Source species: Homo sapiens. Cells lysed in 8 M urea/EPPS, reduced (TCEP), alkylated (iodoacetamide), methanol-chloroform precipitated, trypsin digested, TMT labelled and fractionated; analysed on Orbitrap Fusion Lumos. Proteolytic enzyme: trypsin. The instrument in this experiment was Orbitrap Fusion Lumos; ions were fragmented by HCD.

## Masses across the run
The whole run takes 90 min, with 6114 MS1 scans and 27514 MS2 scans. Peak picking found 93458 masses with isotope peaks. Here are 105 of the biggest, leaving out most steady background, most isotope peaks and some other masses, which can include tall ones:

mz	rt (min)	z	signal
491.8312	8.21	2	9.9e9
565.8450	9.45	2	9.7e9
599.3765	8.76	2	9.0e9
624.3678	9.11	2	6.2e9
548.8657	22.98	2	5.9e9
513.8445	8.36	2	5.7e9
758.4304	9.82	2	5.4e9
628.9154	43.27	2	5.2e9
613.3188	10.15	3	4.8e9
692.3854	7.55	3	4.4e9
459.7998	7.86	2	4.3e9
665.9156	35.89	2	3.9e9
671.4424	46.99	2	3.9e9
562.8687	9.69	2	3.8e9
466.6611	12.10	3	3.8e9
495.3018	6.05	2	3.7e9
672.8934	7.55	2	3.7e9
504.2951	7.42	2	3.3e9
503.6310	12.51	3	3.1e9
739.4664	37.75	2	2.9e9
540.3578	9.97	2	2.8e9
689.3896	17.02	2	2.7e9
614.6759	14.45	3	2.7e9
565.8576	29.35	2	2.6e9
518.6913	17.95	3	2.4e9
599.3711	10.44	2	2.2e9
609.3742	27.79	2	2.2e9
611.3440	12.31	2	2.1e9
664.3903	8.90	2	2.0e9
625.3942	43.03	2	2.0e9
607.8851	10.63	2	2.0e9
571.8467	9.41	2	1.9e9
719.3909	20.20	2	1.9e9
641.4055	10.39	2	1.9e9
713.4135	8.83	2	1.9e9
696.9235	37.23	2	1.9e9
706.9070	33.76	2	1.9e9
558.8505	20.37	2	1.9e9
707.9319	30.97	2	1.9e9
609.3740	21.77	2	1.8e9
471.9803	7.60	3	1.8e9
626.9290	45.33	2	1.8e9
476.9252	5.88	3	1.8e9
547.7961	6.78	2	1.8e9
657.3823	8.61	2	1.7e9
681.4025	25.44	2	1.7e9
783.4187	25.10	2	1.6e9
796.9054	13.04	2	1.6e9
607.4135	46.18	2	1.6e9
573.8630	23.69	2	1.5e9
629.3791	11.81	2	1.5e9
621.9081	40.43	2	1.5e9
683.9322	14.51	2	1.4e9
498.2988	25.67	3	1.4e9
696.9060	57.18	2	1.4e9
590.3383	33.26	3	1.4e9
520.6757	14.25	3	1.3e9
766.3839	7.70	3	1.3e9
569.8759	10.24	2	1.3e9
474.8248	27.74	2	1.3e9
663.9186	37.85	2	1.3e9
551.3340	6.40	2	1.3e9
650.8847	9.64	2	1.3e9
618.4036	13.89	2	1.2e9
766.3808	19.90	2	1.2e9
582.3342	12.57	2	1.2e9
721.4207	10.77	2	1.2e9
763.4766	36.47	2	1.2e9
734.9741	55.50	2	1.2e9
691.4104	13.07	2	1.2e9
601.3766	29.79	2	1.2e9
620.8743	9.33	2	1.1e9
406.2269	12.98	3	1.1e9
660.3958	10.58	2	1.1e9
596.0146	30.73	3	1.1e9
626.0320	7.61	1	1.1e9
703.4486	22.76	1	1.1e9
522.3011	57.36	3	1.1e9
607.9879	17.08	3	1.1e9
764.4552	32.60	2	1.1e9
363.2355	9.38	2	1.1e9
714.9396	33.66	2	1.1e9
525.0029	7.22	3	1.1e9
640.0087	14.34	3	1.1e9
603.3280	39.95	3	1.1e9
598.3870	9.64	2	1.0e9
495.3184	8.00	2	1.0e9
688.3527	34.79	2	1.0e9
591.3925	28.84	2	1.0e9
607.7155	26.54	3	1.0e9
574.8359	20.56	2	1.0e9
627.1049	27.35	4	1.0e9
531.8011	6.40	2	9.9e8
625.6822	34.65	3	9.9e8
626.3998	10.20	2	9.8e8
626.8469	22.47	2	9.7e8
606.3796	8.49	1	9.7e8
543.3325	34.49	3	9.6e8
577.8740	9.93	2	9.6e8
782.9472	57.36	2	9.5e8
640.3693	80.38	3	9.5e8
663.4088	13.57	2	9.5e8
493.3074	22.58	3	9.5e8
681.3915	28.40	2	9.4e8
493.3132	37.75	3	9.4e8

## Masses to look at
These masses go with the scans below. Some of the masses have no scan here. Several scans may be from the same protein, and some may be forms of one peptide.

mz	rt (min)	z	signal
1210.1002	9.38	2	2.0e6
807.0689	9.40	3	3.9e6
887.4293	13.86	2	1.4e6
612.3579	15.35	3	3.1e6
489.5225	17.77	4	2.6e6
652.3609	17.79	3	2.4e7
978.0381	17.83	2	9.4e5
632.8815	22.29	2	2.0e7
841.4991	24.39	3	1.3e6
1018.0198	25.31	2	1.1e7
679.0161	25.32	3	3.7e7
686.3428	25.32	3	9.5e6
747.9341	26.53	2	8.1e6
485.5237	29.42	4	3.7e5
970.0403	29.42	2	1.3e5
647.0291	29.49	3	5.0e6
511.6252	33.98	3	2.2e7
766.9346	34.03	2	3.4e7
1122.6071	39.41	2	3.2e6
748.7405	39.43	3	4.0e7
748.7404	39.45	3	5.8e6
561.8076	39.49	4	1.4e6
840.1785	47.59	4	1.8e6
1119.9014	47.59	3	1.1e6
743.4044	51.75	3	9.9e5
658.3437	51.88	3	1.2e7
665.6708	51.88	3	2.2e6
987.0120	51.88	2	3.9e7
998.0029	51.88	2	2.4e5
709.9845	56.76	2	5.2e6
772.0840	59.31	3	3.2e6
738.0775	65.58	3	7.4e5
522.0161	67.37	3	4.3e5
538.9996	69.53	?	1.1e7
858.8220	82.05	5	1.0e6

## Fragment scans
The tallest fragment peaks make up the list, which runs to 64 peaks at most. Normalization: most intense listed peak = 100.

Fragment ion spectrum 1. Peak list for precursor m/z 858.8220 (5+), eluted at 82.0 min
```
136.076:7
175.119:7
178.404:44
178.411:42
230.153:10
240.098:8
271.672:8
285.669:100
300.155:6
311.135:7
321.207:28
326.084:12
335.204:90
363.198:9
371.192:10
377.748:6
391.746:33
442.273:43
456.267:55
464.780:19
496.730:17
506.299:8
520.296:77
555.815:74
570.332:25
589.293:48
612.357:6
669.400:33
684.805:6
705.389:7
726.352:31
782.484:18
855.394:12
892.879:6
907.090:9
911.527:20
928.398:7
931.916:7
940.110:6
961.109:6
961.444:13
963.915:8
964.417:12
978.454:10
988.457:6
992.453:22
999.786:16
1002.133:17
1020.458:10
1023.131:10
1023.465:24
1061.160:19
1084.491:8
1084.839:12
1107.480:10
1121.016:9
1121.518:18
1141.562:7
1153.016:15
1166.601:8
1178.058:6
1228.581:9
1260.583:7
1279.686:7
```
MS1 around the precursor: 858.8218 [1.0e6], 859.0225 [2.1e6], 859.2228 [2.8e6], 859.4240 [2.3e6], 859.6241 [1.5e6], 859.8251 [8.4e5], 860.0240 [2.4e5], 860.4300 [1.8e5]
Possible identities:
1. [TMTpro]-HQVLEQALADYAQTIHQLAASSQDM[Oxidation]IDHEHPESTR | 0.99
Source protein: Spectrin beta chain, non-erythrocytic 2 (SPTBN2, O15020)
Ions assigned: 285.669 -> b2(2+) | 335.204 -> b3(2+) | 520.296 -> b6(2+) | 555.815 -> b7(2+) | 456.267 -> b5(2+) | 589.293 -> y5 | 442.273 -> b1 | 391.746 -> b4(2+) | 669.400 -> b3 | 726.352 -> y6 | 570.332 -> b2 | 1023.465 -> y27(3+)+i | 992.453 -> y8 | 911.527 -> b5 | 782.484 -> b4 | 1121.518 -> y20-CH4SO(2+)+i | 496.730 -> y8(2+) | 1153.016 -> y20(2+) | 961.444 -> y25(3+)+i | 964.417 -> y17(2+)+i | 855.394 -> y7 | 1107.480 -> y9 | 1023.131 -> y27(3+) | 371.192 -> int. LEQ | 1020.458 -> y18(2+) | 363.198 -> y3 | 1121.016 -> y20-CH4SO(2+) | 963.915 -> y17(2+) | 1084.491 -> y19(2+) | 705.389 -> b10(2+) | 928.398 -> y16(2+) | 136.076 -> immonium Y | 931.916 -> y17-CH4SO(2+) | 175.119 -> y1 | 988.457 -> y18-CH4SO(2+) | 892.879 -> y15(2+) | 961.109 -> y25(3+) | 300.155 -> int. LAD | 612.357 -> b8(2+)

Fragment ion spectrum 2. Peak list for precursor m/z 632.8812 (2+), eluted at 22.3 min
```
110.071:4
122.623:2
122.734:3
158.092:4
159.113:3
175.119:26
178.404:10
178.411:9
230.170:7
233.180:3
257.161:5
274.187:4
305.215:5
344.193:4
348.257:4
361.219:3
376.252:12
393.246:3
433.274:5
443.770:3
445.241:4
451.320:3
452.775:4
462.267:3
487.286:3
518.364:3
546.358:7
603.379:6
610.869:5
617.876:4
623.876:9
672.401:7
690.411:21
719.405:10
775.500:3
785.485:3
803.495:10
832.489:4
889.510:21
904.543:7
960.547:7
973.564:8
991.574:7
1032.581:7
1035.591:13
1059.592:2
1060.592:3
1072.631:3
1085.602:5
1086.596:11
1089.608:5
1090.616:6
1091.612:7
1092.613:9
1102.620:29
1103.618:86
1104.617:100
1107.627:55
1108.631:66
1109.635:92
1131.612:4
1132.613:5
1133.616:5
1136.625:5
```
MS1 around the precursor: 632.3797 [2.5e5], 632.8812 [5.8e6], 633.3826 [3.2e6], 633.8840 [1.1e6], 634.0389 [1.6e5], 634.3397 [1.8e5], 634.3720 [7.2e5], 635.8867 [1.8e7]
Possible identities:
1. [TMTpro]-AGLGSITSVR | 0.99
Source protein: Lysine-specific demethylase 3A (KDM3A, Q9Y4C1)
Ions assigned: 175.119 -> y1 | 889.510 -> y9 | 690.411 -> b5 | 376.252 -> b1 | 803.495 -> b6 | 719.405 -> y7 | 623.876 -> prec-H2O(2+) | 973.564 -> b8-H2O | 546.358 -> b3 | 991.574 -> b8 | 672.401 -> b5-H2O | 904.543 -> b7 | 603.379 -> b4 | 433.274 -> b2 | 305.215 -> tag ion | 257.161 -> y2-NH3 | 445.241 -> y4-NH3 | 344.193 -> y3-NH3 | 832.489 -> y8 | 158.092 -> y1-NH3 | 348.257 -> a1 | 274.187 -> y2 | 1072.631 -> b9-H2O | 785.485 -> b6-H2O | 462.267 -> y4 | 518.364 -> a3 | 361.219 -> y3 | 775.500 -> a6

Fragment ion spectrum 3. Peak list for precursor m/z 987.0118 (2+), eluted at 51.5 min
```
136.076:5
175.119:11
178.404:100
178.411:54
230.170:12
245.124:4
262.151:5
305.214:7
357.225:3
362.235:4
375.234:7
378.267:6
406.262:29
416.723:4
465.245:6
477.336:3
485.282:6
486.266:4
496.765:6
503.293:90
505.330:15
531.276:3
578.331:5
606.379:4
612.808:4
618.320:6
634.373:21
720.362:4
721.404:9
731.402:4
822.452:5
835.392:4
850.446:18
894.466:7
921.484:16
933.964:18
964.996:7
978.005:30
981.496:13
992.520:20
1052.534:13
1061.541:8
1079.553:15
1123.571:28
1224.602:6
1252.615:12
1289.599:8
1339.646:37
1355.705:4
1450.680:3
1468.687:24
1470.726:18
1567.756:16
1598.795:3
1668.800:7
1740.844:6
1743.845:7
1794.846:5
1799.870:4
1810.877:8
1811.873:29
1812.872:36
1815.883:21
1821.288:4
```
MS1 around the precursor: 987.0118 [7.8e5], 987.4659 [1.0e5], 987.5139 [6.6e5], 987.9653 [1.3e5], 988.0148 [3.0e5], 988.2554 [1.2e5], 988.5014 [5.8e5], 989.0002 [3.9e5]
Possible identities:
1. [TMTpro]-TVESEAASYLDQISR | 0.99
Source protein: Proteasome activator complex subunit 3 (PSME3, P61289)
Ions assigned: 503.293 -> y4 | 1339.646 -> y12 | 978.005 -> prec-H2O(2+) | 406.262 -> b1 | 1123.571 -> y10 | 1468.687 -> y13 | 634.373 -> b3 | 992.520 -> b7 | 850.446 -> b5 | 1470.726 -> b11 | 921.484 -> b6 | 1567.756 -> y14 | 505.330 -> b2 | 1079.553 -> b8 | 981.496 -> y8 | 1052.534 -> y9 | 1252.615 -> y11 | 175.119 -> y1 | 721.404 -> b4 | 1061.541 -> b8-H2O | 894.466 -> y7 | 375.234 -> y3 | 305.214 -> tag ion | 485.282 -> y4-H2O | 618.320 -> y5 | 378.267 -> a1 | 1224.602 -> b9-H2O | 136.076 -> immonium Y | 822.452 -> a5 | 262.151 -> y2 | 486.266 -> y4-NH3 | 245.124 -> y2-NH3 | 606.379 -> a3 | 731.402 -> y6 | 1355.705 -> b10 | 477.336 -> a2 | 1598.795 -> b12 | 1450.680 -> y13-H2O | 357.225 -> y3-H2O

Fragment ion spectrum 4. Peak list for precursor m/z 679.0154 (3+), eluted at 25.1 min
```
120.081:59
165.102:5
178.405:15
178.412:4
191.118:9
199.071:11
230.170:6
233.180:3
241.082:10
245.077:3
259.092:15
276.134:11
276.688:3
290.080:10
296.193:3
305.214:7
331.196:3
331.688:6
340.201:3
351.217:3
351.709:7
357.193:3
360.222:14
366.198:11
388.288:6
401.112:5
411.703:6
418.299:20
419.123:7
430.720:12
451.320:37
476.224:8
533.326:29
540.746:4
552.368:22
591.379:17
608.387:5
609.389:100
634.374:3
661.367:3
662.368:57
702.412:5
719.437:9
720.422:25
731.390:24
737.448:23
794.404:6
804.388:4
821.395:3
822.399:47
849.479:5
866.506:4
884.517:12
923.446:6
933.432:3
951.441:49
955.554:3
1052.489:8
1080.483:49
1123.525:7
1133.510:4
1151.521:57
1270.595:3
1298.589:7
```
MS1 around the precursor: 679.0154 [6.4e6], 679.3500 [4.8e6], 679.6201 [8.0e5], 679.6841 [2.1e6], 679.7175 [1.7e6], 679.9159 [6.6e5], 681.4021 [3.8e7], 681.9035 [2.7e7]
Possible identities:
1. [TMTpro]-LDEC[Carbamidomethyl]EEAFQGTK[TMTpro] | 0.99
Source protein: Proteasome activator complex subunit 3 (PSME3, P61289)
Ions assigned: 609.389 -> y3 | 120.081 -> immonium F | 662.368 -> b3 | 1151.521 -> b7 | 951.441 -> b5 | 1080.483 -> b6 | 822.399 -> b4 | 451.320 -> y1 | 533.326 -> b2 | 720.422 -> y4-NH3 | 737.448 -> y4 | 552.368 -> y2 | 418.299 -> b1 | 591.379 -> y3-H2O | 259.092 -> int. EE | 360.222 -> y4-H2O(2+) | 884.517 -> y5 | 276.134 -> int. FQ | 290.080 -> int. EC[Carbamidomethyl] | 241.082 -> int. EE-H2O | 719.437 -> y4-H2O | 1052.489 -> a6 | 1298.589 -> b8 | 419.123 -> int. EC[Carbamidomethyl]E | 305.214 -> tag ion | 1123.525 -> a7 | 794.404 -> a4 | 923.446 -> a5 | 401.112 -> int. EC[Carbamidomethyl]E-H2O | 804.388 -> b4-H2O | 866.506 -> y5-H2O | 1133.510 -> b7-H2O | 634.374 -> a3 | 955.554 -> y6 | 1270.595 -> a8 | 245.077 -> int. DE | 296.193 -> y3-H2O(2+) | 933.432 -> b5-H2O | 276.688 -> y2(2+)

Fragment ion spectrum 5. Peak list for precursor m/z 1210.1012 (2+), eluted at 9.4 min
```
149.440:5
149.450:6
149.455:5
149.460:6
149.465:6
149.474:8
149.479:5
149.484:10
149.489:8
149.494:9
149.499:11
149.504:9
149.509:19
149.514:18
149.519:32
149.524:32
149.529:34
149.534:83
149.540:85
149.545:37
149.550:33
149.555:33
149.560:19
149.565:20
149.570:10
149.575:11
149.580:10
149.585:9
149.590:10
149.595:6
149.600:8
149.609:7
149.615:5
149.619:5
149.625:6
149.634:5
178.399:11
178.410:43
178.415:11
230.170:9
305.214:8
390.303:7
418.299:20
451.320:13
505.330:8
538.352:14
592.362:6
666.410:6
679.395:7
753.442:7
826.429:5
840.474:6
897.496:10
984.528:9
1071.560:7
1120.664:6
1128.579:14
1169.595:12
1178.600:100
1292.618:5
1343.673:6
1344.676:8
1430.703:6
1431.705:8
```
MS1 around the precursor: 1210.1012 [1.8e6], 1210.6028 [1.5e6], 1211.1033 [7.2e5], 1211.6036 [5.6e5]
Possible identities:
1. [TMTpro]-LSSSM[Oxidation]YSSQGSSGSSQSK[TMTpro] | 0.99
Source protein: Mediator of RNA polymerase II transcription subunit 1 (MED1, Q15648)
Ions assigned: 418.299 -> b1 | 538.352 -> y2 | 1128.579 -> y9 | 451.320 -> y1 | 897.496 -> y6 | 984.528 -> y7 | 1344.676 -> y11+i | 505.330 -> b2 | 305.214 -> tag ion | 1431.705 -> y12+i | 753.442 -> y4 | 679.395 -> b4 | 390.303 -> a1 | 1071.560 -> y8 | 1430.703 -> y12 | 592.362 -> b3 | 1343.673 -> y11 | 666.410 -> y3 | 840.474 -> y5 | 826.429 -> b5

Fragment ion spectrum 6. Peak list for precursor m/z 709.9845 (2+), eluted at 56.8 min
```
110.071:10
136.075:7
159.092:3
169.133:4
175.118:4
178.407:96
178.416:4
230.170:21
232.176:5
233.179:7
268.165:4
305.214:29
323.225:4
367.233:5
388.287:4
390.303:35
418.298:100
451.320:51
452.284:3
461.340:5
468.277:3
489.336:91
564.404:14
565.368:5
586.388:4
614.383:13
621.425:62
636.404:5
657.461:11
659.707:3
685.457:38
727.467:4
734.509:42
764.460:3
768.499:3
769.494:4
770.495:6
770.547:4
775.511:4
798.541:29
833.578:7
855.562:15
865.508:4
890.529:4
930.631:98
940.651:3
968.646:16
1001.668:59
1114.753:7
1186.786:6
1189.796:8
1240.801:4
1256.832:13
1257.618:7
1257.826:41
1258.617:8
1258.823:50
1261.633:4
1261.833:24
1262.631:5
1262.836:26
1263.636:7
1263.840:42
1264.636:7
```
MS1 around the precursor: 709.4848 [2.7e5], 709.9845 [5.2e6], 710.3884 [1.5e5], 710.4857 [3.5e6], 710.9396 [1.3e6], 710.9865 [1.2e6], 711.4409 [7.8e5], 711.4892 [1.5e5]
Possible identities:
1. [TMTpro]-IAPVIGLK[TMTpro] | 0.99
Source protein: Ribonuclease P protein subunit p38 (RPP38, P78345)
Ions assigned: 418.298 -> b1 | 930.631 -> y6 | 489.336 -> b2 | 621.425 -> y3 | 1001.668 -> y7 | 451.320 -> y1 | 734.509 -> y4 | 685.457 -> b4 | 390.303 -> a1 | 798.541 -> b5 | 305.214 -> tag ion | 968.646 -> b7 | 855.562 -> b6 | 564.404 -> y2 | 657.461 -> a4 | 833.578 -> y5 | 461.340 -> a2 | 367.233 -> int. PVIG | 770.547 -> a5 | 268.165 -> int. APV | 586.388 -> b3 | 940.651 -> a7

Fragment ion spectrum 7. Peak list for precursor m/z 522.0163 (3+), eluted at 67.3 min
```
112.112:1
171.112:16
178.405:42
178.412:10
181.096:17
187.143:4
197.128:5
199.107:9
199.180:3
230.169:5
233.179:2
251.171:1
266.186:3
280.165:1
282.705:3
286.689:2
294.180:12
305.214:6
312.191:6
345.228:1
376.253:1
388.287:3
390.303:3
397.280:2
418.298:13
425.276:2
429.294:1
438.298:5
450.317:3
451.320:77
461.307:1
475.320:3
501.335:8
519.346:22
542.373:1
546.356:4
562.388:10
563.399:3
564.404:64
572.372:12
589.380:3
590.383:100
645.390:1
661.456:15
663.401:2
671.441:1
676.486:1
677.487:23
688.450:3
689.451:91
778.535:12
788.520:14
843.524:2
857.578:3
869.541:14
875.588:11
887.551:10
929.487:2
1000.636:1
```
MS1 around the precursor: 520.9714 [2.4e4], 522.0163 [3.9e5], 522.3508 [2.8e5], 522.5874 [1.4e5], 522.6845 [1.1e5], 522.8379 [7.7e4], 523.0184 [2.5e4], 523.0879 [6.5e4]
Possible identities:
1. [TMTpro]-TALVLTPLK[TMTpro] | 0.75
2. [TMTpro]-TLAVLTPLK[TMTpro] | 0.20
Source protein: Isoform 3 of Amelogenin, X isoform (AMELX, Q99217-3), if the peptide is right
Ions assigned (first sequence): 590.383 -> b3 | 689.451 -> b4 | 451.320 -> y1 | 564.404 -> y2 | 181.096 -> int. TP-H2O | 171.112 -> int. TP-CO | 661.456 -> y3 | 572.372 -> b3-H2O | 294.180 -> int. LTP-H2O | 875.588 -> y5 | 562.388 -> a3 | 199.107 -> int. TP | 305.214 -> tag ion | 312.191 -> int. LTP | 438.298 -> y5(2+) | 857.578 -> y5-H2O | 282.705 -> y2(2+) | 397.280 -> int. ALVL | 425.276 -> int. LTPL | 1000.636 -> b7 | 429.294 -> y5-H2O(2+) | 671.441 -> b4-H2O

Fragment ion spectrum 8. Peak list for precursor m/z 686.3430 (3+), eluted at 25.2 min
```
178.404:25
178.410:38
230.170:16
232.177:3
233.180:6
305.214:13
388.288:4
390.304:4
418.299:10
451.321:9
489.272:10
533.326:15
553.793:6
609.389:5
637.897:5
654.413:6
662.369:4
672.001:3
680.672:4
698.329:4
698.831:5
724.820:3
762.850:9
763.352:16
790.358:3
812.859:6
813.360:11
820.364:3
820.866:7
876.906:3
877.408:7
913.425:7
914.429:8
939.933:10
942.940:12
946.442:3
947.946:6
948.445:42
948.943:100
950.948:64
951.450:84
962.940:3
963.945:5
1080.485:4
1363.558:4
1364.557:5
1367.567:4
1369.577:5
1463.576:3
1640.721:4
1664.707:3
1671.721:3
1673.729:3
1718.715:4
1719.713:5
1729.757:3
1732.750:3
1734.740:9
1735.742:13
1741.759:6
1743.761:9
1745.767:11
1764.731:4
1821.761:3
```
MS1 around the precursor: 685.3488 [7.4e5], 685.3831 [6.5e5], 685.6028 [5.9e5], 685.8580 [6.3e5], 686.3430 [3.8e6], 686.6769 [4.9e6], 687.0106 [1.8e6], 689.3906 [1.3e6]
Possible identities: no peptide assigned

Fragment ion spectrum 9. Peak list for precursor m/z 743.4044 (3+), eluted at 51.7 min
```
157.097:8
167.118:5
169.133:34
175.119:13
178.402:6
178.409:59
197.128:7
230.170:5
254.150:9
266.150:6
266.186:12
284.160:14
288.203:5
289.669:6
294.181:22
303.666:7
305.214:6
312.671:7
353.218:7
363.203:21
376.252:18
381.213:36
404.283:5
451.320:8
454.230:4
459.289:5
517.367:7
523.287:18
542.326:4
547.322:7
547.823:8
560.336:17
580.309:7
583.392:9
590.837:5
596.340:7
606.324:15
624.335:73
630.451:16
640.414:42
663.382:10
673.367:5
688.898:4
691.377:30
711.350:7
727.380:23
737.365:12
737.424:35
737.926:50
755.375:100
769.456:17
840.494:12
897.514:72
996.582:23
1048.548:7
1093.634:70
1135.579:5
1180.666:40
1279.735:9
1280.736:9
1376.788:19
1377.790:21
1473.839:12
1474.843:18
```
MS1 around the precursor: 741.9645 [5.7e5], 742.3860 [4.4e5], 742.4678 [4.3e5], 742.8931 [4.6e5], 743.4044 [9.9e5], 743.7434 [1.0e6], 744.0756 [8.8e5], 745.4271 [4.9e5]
Possible identities:
1. [TMTpro]-AM[Oxidation]TMPPVSPVGAEGPVVLR | 0.90
Source protein: Spectrin beta chain, non-erythrocytic 2 (SPTBN2, O15020)
Ions assigned: 755.375 -> b4 | 624.335 -> b3 | 897.514 -> y9 | 1093.634 -> y11 | 737.926 -> y15(2+)+i | 640.414 -> y6 | 1180.666 -> y12 | 381.213 -> int. PPVS | 737.424 -> y15(2+) | 169.133 -> int. PV-CO | 691.377 -> b4-CH4SO | 727.380 -> a4 | 996.582 -> y10 | 294.181 -> int. PPV | 1377.790 -> y14+i | 1376.788 -> y14 | 1474.843 -> y15+i | 523.287 -> b2 | 376.252 -> b1 | 769.456 -> y7 | 560.336 -> b3-CH4SO | 606.324 -> b3-H2O | 284.160 -> int. PVS | 175.119 -> y1 | 1473.839 -> y15 | 737.365 -> b4-H2O | 840.494 -> y8 | 254.150 -> int. PVG | 1280.736 -> y13+i | 1279.735 -> y13 | 583.392 -> y5 | 157.097 -> int. VG | 547.823 -> y11(2+)+i | 197.128 -> int. PV | 353.218 -> int. GPVV | 1048.548 -> b7 | 547.322 -> y11(2+) | 596.340 -> a3 | 305.214 -> tag ion | 266.150 -> int. PVS-H2O | 1135.579 -> b8 | 288.203 -> y2 | 459.289 -> b2-CH4SO | 590.837 -> y12(2+) | 454.230 -> int. PVGAE | 688.898 -> y14(2+)

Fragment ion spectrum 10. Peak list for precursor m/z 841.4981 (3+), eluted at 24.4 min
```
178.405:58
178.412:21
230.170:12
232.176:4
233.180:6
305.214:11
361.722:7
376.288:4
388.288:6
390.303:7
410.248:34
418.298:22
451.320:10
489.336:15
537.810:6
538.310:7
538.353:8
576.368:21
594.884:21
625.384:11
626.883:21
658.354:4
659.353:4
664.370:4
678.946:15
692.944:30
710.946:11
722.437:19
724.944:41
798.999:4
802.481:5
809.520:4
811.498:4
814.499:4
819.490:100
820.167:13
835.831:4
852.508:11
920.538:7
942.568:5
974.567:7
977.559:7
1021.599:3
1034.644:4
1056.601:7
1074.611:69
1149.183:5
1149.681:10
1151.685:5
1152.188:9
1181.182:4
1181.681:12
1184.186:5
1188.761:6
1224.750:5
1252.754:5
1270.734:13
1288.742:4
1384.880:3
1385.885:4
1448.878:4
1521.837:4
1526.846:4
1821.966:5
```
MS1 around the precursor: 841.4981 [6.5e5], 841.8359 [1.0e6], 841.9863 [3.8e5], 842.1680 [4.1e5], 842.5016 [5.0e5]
Possible identities:
1. [TMTpro]-LASPM[Oxidation]K[TMTpro]PVPGTPPSSK[TMTpro] | 0.99
Source protein: Mediator of RNA polymerase II transcription subunit 1 (MED1, Q15648)
Ions assigned: 819.490 -> y5 | 1074.611 -> y8 | 724.944 -> b8(2+) | 410.248 -> y5(2+) | 418.298 -> b1 | 626.883 -> b6(2+) | 576.368 -> b3 | 722.437 -> y4 | 489.336 -> b2 | 1270.734 -> y10 | 820.167 -> prec-CH4SO(3+) | 852.508 -> b11(2+) | 305.214 -> tag ion | 625.384 -> y3 | 451.320 -> y1 | 538.353 -> y2 | 977.559 -> y7 | 920.538 -> y6 | 538.310 -> y8(2+)+i | 361.722 -> y4(2+) | 1056.601 -> y8-H2O | 390.303 -> a1 | 1188.761 -> b6-CH4SO | 537.810 -> y8(2+) | 1252.754 -> b6 | 835.831 -> prec-NH3(3+) | 1448.878 -> b8 | 1385.885 -> b8-CH4SO+i | 1384.880 -> b8-CH4SO

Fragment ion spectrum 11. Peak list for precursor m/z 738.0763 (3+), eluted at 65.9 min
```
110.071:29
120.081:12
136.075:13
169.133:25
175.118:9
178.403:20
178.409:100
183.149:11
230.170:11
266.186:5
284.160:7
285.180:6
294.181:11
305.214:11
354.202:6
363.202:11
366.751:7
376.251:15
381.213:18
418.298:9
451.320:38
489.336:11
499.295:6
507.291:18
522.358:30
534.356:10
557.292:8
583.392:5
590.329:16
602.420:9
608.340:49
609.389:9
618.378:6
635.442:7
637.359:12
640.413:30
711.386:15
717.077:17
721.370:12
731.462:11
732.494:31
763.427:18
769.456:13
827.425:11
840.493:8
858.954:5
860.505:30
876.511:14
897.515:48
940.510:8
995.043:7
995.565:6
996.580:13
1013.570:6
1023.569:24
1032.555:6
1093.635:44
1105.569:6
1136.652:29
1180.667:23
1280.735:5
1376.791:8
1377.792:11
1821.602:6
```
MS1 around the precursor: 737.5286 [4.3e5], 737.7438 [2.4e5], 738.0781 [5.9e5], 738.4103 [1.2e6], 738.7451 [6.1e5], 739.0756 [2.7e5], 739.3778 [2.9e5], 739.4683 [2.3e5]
Relative to scan 9, the neutral mass is about 15.98 Da lighter. The peaks in common include that scan's y6, y7, y8, y9, y10, y11, y12 and y14. Shifted by that mass: that scan's b2 to 507.291, b3 to 608.340, b7 to 1032.555.
Possible identities:
1. [TMTpro]-AMTMPPVSPVGAEGPVVLR | 0.99
Source protein: Spectrin beta chain, non-erythrocytic 2 (SPTBN2, O15020)
Ions assigned: 608.340 -> b3 | 897.515 -> y9 | 1093.635 -> y11 | 640.413 -> y6 | 1180.667 -> y12 | 507.291 -> b2 | 381.213 -> int. PPVS | 590.329 -> b3-H2O | 376.251 -> b1 | 996.580 -> y10 | 769.456 -> y7 | 721.370 -> b4-H2O | 294.181 -> int. PPV | 305.214 -> tag ion | 1377.792 -> y14+i | 175.118 -> y1 | 1376.791 -> y14 | 840.493 -> y8 | 284.160 -> int. PVS | 1032.555 -> b7 | 583.392 -> y5

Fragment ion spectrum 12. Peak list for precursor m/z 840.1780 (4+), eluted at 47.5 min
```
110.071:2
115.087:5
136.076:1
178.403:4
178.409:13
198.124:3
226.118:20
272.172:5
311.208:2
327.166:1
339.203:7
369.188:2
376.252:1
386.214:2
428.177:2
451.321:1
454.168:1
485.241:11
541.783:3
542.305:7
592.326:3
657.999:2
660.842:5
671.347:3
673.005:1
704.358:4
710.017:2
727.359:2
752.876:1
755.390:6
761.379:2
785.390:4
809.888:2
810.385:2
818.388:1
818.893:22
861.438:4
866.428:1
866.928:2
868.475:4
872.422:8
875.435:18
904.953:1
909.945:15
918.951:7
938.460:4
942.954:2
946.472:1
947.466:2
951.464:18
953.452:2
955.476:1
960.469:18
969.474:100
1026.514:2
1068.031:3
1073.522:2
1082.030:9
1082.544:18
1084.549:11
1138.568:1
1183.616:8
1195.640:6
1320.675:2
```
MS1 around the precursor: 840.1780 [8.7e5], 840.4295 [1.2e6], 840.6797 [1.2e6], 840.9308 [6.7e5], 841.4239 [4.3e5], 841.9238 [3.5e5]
Possible identities:
1. [TMTpro]-ASEYITDVHSNDLSTPQILPSNEGVNPR | 0.99
Source protein: Ubiquitin carboxyl-terminal hydrolase 33 (USP33, Q8TEY7)
Ions assigned: 969.474 -> y9 | 818.893 -> b12(2+) | 226.118 -> int. PQ | 875.435 -> b13(2+) | 960.469 -> b15-H2O(2+) | 951.464 -> y9-H2O | 909.945 -> b14-H2O(2+) | 1084.549 -> b7 | 485.241 -> y9(2+) | 1082.030 -> b17(2+) | 872.422 -> y8 | 1183.616 -> b8 | 918.951 -> b14(2+) | 542.305 -> y5 | 339.203 -> int. PQI | 755.390 -> b4 | 1195.640 -> y11 | 660.842 -> b9(2+) | 272.172 -> y2 | 785.390 -> y7 | 868.475 -> b5 | 704.358 -> b10(2+) | 198.124 -> int. PQ-CO | 592.326 -> b3 | 671.347 -> y6 | 541.783 -> y10(2+) | 110.071 -> immonium H | 386.214 -> y3 | 761.379 -> b11(2+) | 428.177 -> int. PSNE | 1320.675 -> b9 | 810.385 -> b12-NH3(2+) | 369.188 -> y3-NH3 | 866.928 -> b13-NH3(2+) | 1073.522 -> b17-NH3(2+) | 809.888 -> b12-H2O(2+) | 376.252 -> b1 | 454.168 -> int. HSND | 1138.568 -> b18(2+) | 866.428 -> b13-H2O(2+) | 136.076 -> immonium Y | 327.166 -> int. TPQ

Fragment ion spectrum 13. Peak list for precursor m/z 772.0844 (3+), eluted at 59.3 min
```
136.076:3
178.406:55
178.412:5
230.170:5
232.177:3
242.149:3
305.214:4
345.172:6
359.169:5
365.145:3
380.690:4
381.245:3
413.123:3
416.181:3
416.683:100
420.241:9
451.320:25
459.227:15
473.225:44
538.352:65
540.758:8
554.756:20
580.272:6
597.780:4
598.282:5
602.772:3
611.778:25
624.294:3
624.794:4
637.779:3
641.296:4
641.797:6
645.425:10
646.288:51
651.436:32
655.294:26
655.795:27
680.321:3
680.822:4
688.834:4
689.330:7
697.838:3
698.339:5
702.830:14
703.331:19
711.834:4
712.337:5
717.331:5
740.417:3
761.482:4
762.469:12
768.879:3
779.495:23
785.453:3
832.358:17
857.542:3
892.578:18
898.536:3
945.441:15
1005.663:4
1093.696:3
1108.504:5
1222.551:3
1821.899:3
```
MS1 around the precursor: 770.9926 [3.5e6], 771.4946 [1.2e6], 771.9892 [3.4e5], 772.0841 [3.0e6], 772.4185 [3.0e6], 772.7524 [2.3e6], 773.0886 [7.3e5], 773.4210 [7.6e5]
Possible identities:
1. [TMTpro]-DC[Carbamidomethyl]HDIYNSLLQLSK[TMTpro] | 0.99
Source protein: Phosphatidylinositol-3,5-bisphosphate 3-phosphatase MTMR6 (MTMR6, Q9Y217)
Ions assigned: 416.683 -> b4(2+) | 538.352 -> y2 | 646.288 -> b8-H2O(2+) | 473.225 -> b5(2+) | 651.436 -> y3 | 655.795 -> b8(2+)+i | 655.294 -> b8(2+) | 611.778 -> b7(2+) | 451.320 -> y1 | 779.495 -> y4 | 554.756 -> b6(2+) | 703.331 -> b9-H2O(2+)+i | 892.578 -> y5 | 832.358 -> b4 | 945.441 -> b5 | 702.830 -> b9-H2O(2+) | 762.469 -> y4-NH3 | 420.241 -> b1 | 689.330 -> a3 | 580.272 -> b2 | 359.169 -> b3(2+) | 1108.504 -> b6 | 712.337 -> b9(2+)+i | 717.331 -> b3 | 711.834 -> b9(2+) | 305.214 -> tag ion | 761.482 -> y4-H2O | 1005.663 -> y6 | 242.149 -> int. LQ | 1222.551 -> b7 | 381.245 -> y4-H2O(2+) | 413.123 -> int. C[Carbamidomethyl]HD | 602.772 -> b7-H2O(2+) | 365.145 -> int. YNS | 136.076 -> immonium Y

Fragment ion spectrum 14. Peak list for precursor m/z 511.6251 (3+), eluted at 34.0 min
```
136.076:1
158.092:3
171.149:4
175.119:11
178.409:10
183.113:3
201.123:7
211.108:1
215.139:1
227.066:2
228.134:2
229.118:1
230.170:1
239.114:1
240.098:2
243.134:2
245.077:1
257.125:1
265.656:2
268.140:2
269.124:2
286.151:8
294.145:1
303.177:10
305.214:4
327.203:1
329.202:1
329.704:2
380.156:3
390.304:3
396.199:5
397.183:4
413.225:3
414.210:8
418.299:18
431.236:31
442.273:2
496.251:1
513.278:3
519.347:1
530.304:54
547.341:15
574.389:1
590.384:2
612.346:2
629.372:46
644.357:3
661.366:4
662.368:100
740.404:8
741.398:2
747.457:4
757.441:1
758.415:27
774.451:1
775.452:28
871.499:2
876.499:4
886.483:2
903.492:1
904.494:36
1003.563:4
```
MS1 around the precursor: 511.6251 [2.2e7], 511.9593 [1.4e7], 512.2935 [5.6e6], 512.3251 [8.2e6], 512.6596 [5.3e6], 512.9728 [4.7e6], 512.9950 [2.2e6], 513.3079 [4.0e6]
Possible identities:
1. [TMTpro]-LEDLEVVQQR | 0.99
Source protein: Spectrin beta chain, non-erythrocytic 2 (SPTBN2, O15020)
Ions assigned: 662.368 -> b3 | 530.304 -> y4 | 629.372 -> y5 | 904.494 -> b5 | 431.236 -> y3 | 775.452 -> b4 | 758.415 -> y6 | 418.299 -> b1 | 547.341 -> b2 | 175.119 -> y1 | 303.177 -> y2 | 740.404 -> y6-H2O | 414.210 -> y3-NH3 | 286.151 -> y2-NH3 | 201.123 -> int. DL-CO | 876.499 -> a5 | 305.214 -> tag ion | 747.457 -> a4 | 1003.563 -> b6 | 513.278 -> y4-NH3 | 158.092 -> y1-NH3 | 390.304 -> a1 | 413.225 -> y3-H2O | 644.357 -> b3-H2O | 228.134 -> int. VQ | 612.346 -> y5-NH3 | 243.134 -> int. LE | 227.066 -> int. ED-H2O | 886.483 -> b5-H2O | 871.499 -> y7 | 265.656 -> y4(2+) | 257.125 -> int. QQ | 215.139 -> int. LE-CO | 327.203 -> int. VVQ | 519.347 -> a2 | 245.077 -> int. ED | 757.441 -> b4-H2O | 229.118 -> int. DL

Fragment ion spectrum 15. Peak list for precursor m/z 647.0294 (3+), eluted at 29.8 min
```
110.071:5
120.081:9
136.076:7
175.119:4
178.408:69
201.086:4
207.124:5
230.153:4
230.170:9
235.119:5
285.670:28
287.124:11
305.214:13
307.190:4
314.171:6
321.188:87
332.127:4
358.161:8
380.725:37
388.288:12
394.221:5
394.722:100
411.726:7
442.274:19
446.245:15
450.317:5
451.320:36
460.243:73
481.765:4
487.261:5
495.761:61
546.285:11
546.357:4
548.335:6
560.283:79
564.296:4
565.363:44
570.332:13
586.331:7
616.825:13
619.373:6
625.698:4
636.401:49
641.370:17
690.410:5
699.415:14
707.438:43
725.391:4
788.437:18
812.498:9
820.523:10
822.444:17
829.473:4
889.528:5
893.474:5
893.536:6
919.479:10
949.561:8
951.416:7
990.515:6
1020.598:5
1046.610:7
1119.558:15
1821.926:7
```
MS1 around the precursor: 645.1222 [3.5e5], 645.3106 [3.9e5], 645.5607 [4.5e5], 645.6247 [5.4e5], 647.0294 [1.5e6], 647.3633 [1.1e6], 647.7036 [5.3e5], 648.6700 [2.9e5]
Possible identities:
1. [TMTpro]-HQAFMAELAANK[TMTpro] | 0.99
Source protein: Spectrin beta chain, non-erythrocytic 2 (SPTBN2, O15020)
Ions assigned: 394.722 -> b4(2+) | 321.188 -> b3(2+) | 560.283 -> b7(2+) | 460.243 -> b5(2+) | 495.761 -> b6(2+) | 636.401 -> y3 | 565.363 -> y2 | 707.438 -> y4 | 451.320 -> y1 | 285.670 -> b2(2+) | 442.274 -> b1 | 788.437 -> b4 | 641.370 -> b3 | 1119.558 -> b7 | 570.332 -> b2 | 305.214 -> tag ion | 616.825 -> b8(2+) | 820.523 -> y5 | 919.479 -> b5 | 120.081 -> immonium F | 949.561 -> y6 | 990.515 -> b6 | 548.335 -> y2-NH3 | 619.373 -> y3-NH3 | 314.171 -> int. AEL | 690.410 -> y4-NH3 | 110.071 -> immonium H | 1020.598 -> y7 | 332.127 -> int. MAE | 201.086 -> int. AE

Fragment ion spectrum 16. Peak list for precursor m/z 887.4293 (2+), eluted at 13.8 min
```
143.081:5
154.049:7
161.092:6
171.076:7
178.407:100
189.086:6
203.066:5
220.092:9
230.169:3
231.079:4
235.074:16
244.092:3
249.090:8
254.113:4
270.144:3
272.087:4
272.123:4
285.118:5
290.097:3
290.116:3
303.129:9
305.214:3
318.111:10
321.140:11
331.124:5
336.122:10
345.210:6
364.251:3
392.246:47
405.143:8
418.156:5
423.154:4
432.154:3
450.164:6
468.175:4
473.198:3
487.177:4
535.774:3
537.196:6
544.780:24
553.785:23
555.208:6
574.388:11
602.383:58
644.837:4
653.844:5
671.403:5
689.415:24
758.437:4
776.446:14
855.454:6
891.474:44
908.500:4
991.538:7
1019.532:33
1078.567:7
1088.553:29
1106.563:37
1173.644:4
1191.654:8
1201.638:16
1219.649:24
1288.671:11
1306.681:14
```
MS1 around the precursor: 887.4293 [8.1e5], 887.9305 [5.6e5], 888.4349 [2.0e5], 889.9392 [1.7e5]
Possible identities:
1. [TMTpro]-SPISSDQSLSM[Oxidation]TSN | 0.99
Source protein: Mediator of RNA polymerase II transcription subunit 1 (MED1, Q15648)
Ions assigned: 602.383 -> b3 | 392.246 -> b1 | 891.474 -> b6 | 1106.563 -> b8 | 1019.532 -> b7 | 1088.553 -> b8-H2O | 689.415 -> b4 | 1219.649 -> b9 | 1201.638 -> b9-H2O | 235.074 -> int. SM[Oxidation] | 1306.681 -> b10 | 776.446 -> b5 | 1288.671 -> b10-H2O | 321.140 -> y3 | 574.388 -> a3 | 336.122 -> int. SM[Oxidation]T | 318.111 -> int. SM[Oxidation]T-H2O | 220.092 -> y2 | 303.129 -> y3-H2O | 249.090 -> int. M[Oxidation]T | 1191.654 -> a9 | 1078.567 -> a8 | 991.538 -> a7 | 171.076 -> int. TS-H2O | 537.196 -> y5-H2O | 555.208 -> y5 | 189.086 -> int. TS | 161.092 -> int. TS-CO | 450.164 -> y4-H2O | 418.156 -> int. SSDQ | 203.066 -> y2-NH3 | 331.124 -> int. SDQ | 671.403 -> b4-H2O | 272.087 -> int. SSD-H2O | 758.437 -> b5-H2O | 468.175 -> y4 | 423.154 -> int. SM[Oxidation]TS | 231.079 -> int. M[Oxidation]T-H2O | 290.097 -> int. SSD | 244.092 -> int. DQ | 305.214 -> tag ion | 364.251 -> a1

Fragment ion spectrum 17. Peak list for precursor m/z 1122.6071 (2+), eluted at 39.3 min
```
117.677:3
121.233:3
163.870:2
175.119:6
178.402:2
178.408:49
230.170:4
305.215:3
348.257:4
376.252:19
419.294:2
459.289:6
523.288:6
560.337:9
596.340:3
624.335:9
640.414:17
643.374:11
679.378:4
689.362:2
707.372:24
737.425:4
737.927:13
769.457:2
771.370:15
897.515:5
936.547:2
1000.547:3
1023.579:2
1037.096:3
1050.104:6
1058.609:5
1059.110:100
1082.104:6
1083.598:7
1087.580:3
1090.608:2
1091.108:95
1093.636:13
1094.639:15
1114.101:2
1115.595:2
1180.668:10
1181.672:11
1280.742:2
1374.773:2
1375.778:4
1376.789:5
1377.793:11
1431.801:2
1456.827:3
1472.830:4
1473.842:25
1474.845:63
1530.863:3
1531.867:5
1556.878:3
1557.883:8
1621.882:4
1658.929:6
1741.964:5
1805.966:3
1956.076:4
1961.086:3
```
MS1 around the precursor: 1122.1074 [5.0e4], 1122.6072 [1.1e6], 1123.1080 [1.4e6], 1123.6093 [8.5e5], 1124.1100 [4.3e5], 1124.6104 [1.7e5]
Against scan 9, this peptide measures about 16.01 Da heavier. Shared peaks include scan 9's y6, y7, y9, y11, y12, y14, y15 and y15(2+). Moved by the same mass: that scan's b4 to 771.370.
Possible identities:
1. [TMTpro]-AM[Oxidation]TM[Oxidation]PPVSPVGAEGPVVLR | 0.99
Source protein: Spectrin beta chain, non-erythrocytic 2 (SPTBN2, O15020)
Ions assigned: 1473.842 -> y15 | 707.372 -> b4-CH4SO | 376.252 -> b1 | 640.414 -> y6 | 771.370 -> b4 | 1094.639 -> y11+i | 1093.636 -> y11 | 1181.672 -> y12+i | 1180.668 -> y12 | 624.335 -> b3 | 560.337 -> b3-CH4SO | 523.288 -> b2 | 175.119 -> y1 | 459.289 -> b2-CH4SO | 1376.789 -> y14 | 897.515 -> y9 | 348.257 -> a1 | 737.425 -> y15(2+) | 1000.547 -> b7-CH4SO | 1456.827 -> y15-NH3 | 1087.580 -> b8-CH4SO | 305.215 -> tag ion | 596.340 -> a3 | 1556.878 -> y16-CH4SO | 1090.608 -> prec-CH4SO(2+) | 769.457 -> y7 | 1114.101 -> prec-NH3(2+)

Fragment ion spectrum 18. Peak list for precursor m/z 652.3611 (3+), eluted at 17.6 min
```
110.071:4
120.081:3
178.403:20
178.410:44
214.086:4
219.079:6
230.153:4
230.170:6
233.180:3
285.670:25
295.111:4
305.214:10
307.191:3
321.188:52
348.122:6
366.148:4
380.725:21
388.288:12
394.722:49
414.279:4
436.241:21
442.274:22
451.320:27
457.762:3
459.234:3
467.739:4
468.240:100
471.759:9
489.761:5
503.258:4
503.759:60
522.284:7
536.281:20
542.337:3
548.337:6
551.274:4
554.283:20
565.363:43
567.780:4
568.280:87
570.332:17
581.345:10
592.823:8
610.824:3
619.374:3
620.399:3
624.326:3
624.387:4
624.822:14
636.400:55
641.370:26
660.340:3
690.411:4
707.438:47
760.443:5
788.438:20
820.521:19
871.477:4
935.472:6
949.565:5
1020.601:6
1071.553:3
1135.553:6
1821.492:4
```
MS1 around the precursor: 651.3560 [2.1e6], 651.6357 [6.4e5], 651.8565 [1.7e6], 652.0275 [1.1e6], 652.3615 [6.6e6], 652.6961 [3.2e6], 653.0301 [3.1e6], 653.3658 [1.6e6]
Relative to scan 15, the neutral mass is about 16.00 Da heavier. Recurring here: that scan's b4(2+), y1, y2, y3, y4, y5, y6 and y7. Shifted by that mass, divided by the ion's charge: that scan's b5 to 935.472, b5(2+) to 468.240, b6(2+) to 503.759, b7 to 1135.553, b7(2+) to 568.280.
Possible identities:
1. [TMTpro]-HQAFM[Oxidation]AELAANK[TMTpro] | 0.99
Source protein: Spectrin beta chain, non-erythrocytic 2 (SPTBN2, O15020)
Ions assigned: 468.240 -> b5(2+) | 568.280 -> b7(2+) | 503.759 -> b6(2+) | 636.400 -> y3 | 321.188 -> b3(2+) | 394.722 -> b4(2+) | 707.438 -> y4 | 565.363 -> y2 | 451.320 -> y1 | 641.370 -> b3 | 285.670 -> b2(2+) | 442.274 -> b1 | 788.438 -> b4 | 820.521 -> y5 | 570.332 -> b2 | 624.822 -> b8(2+) | 305.214 -> tag ion | 348.122 -> int. M[Oxidation]AE | 1020.601 -> y7 | 1135.553 -> b7 | 935.472 -> b5 | 219.079 -> int. M[Oxidation]A | 548.337 -> y2-NH3 | 949.565 -> y6 | 760.443 -> a4 | 366.148 -> int. AFM[Oxidation] | 414.279 -> a1 | 295.111 -> int. FM[Oxidation] | 690.411 -> y4-NH3 | 110.071 -> immonium H | 871.477 -> b5-CH4SO | 660.340 -> b9(2+) | 1071.553 -> b7-CH4SO | 542.337 -> a2 | 120.081 -> immonium F | 459.234 -> b5-H2O(2+) | 619.374 -> y3-NH3

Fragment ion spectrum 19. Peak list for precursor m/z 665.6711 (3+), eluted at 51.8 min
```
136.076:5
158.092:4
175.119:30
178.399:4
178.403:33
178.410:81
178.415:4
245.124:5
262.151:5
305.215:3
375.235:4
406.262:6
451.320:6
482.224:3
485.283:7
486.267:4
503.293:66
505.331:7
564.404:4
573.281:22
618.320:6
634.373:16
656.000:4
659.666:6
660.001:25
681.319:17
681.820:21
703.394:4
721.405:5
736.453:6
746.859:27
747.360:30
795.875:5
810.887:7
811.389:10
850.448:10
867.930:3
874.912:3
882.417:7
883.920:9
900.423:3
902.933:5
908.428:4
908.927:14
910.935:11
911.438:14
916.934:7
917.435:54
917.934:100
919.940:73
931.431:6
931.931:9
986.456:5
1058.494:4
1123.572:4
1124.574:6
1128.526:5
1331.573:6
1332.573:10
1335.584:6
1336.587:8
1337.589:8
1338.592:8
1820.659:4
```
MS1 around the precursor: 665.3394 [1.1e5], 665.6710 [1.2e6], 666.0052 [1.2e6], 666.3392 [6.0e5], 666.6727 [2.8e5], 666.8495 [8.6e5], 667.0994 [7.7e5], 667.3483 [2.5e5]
Compared with scan 3, this peptide measures about 21.98 Da heavier. Recurring here: scan 3's b3, b4, y1, y2, y3, y4, y5 and y10.
Possible identities:
1. [TMTpro]-TVESEAASYLDQISR with a sodium ion in place of a proton (+21.982 Da); the site is not settled | 0.90
Source protein: Proteasome activator complex subunit 3 (PSME3, P61289)
Ions assigned: 503.293 -> y4 | 175.119 -> y1 | 660.001 -> prec-NH3(3+) | 681.820 -> y12(2+)+i | 681.319 -> y12(2+) | 634.373 -> b3 | 505.331 -> b2 | 485.283 -> y4-H2O | 659.666 -> prec-H2O(3+) | 406.262 -> b1 | 618.320 -> y5 | 1124.574 -> y10+i | 245.124 -> y2-NH3 | 721.405 -> b4 | 136.076 -> immonium Y | 262.151 -> y2 | 1123.572 -> y10 | 158.092 -> y1-NH3 | 375.235 -> y3 | 703.394 -> b4-H2O | 486.267 -> y4-NH3 | 305.215 -> tag ion

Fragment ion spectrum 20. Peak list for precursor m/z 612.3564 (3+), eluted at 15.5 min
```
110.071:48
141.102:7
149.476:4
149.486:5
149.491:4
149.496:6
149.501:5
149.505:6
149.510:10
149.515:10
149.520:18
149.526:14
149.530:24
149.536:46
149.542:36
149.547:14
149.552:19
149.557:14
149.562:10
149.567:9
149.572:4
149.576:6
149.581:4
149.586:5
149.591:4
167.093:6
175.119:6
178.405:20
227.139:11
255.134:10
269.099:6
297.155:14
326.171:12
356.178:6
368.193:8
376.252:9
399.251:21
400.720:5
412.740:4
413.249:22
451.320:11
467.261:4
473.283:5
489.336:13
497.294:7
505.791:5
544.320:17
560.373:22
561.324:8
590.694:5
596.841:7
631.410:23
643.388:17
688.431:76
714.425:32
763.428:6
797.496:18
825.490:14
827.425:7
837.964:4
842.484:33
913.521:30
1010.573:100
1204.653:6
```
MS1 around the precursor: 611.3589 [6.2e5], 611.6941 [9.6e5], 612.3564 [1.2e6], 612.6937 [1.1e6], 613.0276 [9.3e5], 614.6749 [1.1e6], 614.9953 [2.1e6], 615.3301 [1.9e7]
Possible identities:
1. [TMTpro]-ALAAGHPAQAVAINAR | 0.99
Source protein: Spectrin beta chain, non-erythrocytic 2 (SPTBN2, O15020)
Ions assigned: 1010.573 -> y10 | 688.431 -> b5 | 110.071 -> immonium H | 842.484 -> y8 | 714.425 -> y7 | 913.521 -> y9 | 631.410 -> b4 | 413.249 -> b6(2+) | 560.373 -> b3 | 797.496 -> a6 | 643.388 -> y6 | 544.320 -> y5 | 825.490 -> b6 | 297.155 -> int. PAQ | 489.336 -> b2 | 376.252 -> b1 | 561.324 -> b9(2+) | 368.193 -> int. PAQA | 596.841 -> b10(2+) | 497.294 -> b8(2+) | 175.119 -> y1 | 1204.653 -> y12 | 473.283 -> y4 | 505.791 -> y10(2+) | 467.261 -> int. PAQAV

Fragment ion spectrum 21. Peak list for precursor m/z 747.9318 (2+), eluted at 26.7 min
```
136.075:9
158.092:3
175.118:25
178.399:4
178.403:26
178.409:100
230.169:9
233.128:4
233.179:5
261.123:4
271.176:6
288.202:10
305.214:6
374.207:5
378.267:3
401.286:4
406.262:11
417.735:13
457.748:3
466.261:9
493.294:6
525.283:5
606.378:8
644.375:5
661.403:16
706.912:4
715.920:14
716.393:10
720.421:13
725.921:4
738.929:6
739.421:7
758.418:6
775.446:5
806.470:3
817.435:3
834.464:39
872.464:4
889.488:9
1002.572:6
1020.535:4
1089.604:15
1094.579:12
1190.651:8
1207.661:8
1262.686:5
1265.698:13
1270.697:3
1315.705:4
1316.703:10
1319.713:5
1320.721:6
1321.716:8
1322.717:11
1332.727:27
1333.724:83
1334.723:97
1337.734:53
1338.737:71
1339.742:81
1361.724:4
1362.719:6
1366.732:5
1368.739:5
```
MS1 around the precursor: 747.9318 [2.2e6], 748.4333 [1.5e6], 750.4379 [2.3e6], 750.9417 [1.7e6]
Possible identities:
1. [TMTpro]-TSLNNPYIIR | 0.99
Source protein: Ribonuclease P protein subunit p38 (RPP38, P78345)
Ions assigned: 834.464 -> b5 | 175.118 -> y1 | 661.403 -> y5 | 1089.604 -> y9 | 720.421 -> b4 | 1094.579 -> b7 | 406.262 -> b1 | 288.202 -> y2 | 889.488 -> y7 | 136.075 -> immonium Y | 1207.661 -> b8 | 606.378 -> b3 | 739.421 -> prec-NH3(2+) | 1002.572 -> y8 | 738.929 -> prec-H2O(2+) | 493.294 -> b2 | 271.176 -> y2-NH3 | 758.418 -> y6-NH3 | 305.214 -> tag ion | 644.375 -> y5-NH3 | 374.207 -> int. PYI | 775.446 -> y6 | 872.464 -> y7-NH3 | 401.286 -> y3 | 817.435 -> b5-NH3 | 158.092 -> y1-NH3 | 378.267 -> a1 | 806.470 -> a5

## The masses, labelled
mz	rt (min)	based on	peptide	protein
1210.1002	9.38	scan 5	[TMTpro]-LSSSM[Oxidation]YSSQGSSGSSQSK[TMTpro]	MED1
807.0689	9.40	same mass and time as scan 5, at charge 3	[TMTpro]-LSSSM[Oxidation]YSSQGSSGSSQSK[TMTpro]	MED1
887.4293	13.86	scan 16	[TMTpro]-SPISSDQSLSM[Oxidation]TSN	MED1
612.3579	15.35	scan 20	[TMTpro]-ALAAGHPAQAVAINAR	SPTBN2
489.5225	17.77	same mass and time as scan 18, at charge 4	[TMTpro]-HQAFM[Oxidation]AELAANK[TMTpro]	SPTBN2
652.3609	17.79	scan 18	[TMTpro]-HQAFM[Oxidation]AELAANK[TMTpro]	SPTBN2
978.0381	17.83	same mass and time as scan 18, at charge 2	[TMTpro]-HQAFM[Oxidation]AELAANK[TMTpro]	SPTBN2
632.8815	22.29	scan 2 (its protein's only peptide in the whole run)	[TMTpro]-AGLGSITSVR	KDM3A (rests on one peptide)
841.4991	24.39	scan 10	[TMTpro]-LASPM[Oxidation]K[TMTpro]PVPGTPPSSK[TMTpro]	MED1
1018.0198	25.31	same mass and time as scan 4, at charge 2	[TMTpro]-LDEC[Carbamidomethyl]EEAFQGTK[TMTpro]	PSME3
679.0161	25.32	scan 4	[TMTpro]-LDEC[Carbamidomethyl]EEAFQGTK[TMTpro]	PSME3
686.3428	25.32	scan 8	unlabelled	-
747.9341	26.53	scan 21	[TMTpro]-TSLNNPYIIR	RPP38
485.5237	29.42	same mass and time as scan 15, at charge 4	[TMTpro]-HQAFMAELAANK[TMTpro]	SPTBN2
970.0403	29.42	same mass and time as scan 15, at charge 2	[TMTpro]-HQAFMAELAANK[TMTpro]	SPTBN2
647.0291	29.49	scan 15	[TMTpro]-HQAFMAELAANK[TMTpro]	SPTBN2
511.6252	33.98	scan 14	[TMTpro]-LEDLEVVQQR	SPTBN2
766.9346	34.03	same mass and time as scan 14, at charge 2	[TMTpro]-LEDLEVVQQR	SPTBN2
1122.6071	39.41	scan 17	[TMTpro]-AM[Oxidation]TM[Oxidation]PPVSPVGAEGPVVLR	SPTBN2
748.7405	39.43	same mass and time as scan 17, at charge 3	[TMTpro]-AM[Oxidation]TM[Oxidation]PPVSPVGAEGPVVLR	SPTBN2
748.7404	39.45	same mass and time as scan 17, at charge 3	[TMTpro]-AM[Oxidation]TM[Oxidation]PPVSPVGAEGPVVLR	SPTBN2
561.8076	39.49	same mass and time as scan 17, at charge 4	[TMTpro]-AM[Oxidation]TM[Oxidation]PPVSPVGAEGPVVLR	SPTBN2
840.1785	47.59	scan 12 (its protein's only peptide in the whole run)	[TMTpro]-ASEYITDVHSNDLSTPQILPSNEGVNPR	USP33 (rests on one peptide)
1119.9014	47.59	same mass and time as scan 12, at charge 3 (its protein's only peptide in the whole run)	[TMTpro]-ASEYITDVHSNDLSTPQILPSNEGVNPR	USP33 (rests on one peptide)
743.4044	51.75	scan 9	[TMTpro]-AM[Oxidation]TMPPVSPVGAEGPVVLR	SPTBN2
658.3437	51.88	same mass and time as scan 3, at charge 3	[TMTpro]-TVESEAASYLDQISR	PSME3
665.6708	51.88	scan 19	[TMTpro]-TVESEAASYLDQISR, carrying a sodium ion in place of a proton (+21.982 Da) at an undetermined site	PSME3
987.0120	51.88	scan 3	[TMTpro]-TVESEAASYLDQISR	PSME3
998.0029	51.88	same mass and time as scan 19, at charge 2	[TMTpro]-TVESEAASYLDQISR with a sodium ion in place of a proton (+21.982 Da); the site is not settled	PSME3
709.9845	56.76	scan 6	[TMTpro]-IAPVIGLK[TMTpro]	RPP38
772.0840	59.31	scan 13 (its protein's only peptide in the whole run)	[TMTpro]-DC[Carbamidomethyl]HDIYNSLLQLSK[TMTpro]	MTMR6 (rests on one peptide)
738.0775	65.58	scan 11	[TMTpro]-AMTMPPVSPVGAEGPVVLR	SPTBN2
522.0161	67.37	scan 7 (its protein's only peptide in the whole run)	[TMTpro]-TALVLTPLK[TMTpro] (uncertain)	AMELX, if the peptide is right (rests on one peptide)
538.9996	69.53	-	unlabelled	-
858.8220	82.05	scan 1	[TMTpro]-HQVLEQALADYAQTIHQLAASSQDM[Oxidation]IDHEHPESTR	SPTBN2

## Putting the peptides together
- Scans 1, 9, 11, 14, 15, 17, 18 and 20: 5 peptides of Spectrin beta chain, non-erythrocytic 2 (SPTBN2, O15020). These scans cover residues 884-893, 1024-1039, 1319-1330, 1630-1664 and 2352-2370 of its 2390 residues.
- Scans 3, 4 and 19: 2 peptides of Proteasome activator complex subunit 3 (PSME3, P61289). These scans cover residues 89-100 and 167-181 of its 254 residues.
- Scans 5, 10 and 16: 3 peptides of Mediator of RNA polymerase II transcription subunit 1 (MED1, Q15648). These scans cover residues 1127-1144, 1205-1220 and 1536-1549 of its 1581 residues.
- Scans 6 and 21: 2 peptides of Ribonuclease P protein subunit p38 (RPP38, P78345). These scans cover residues 23-32 and 168-175 of its 283 residues.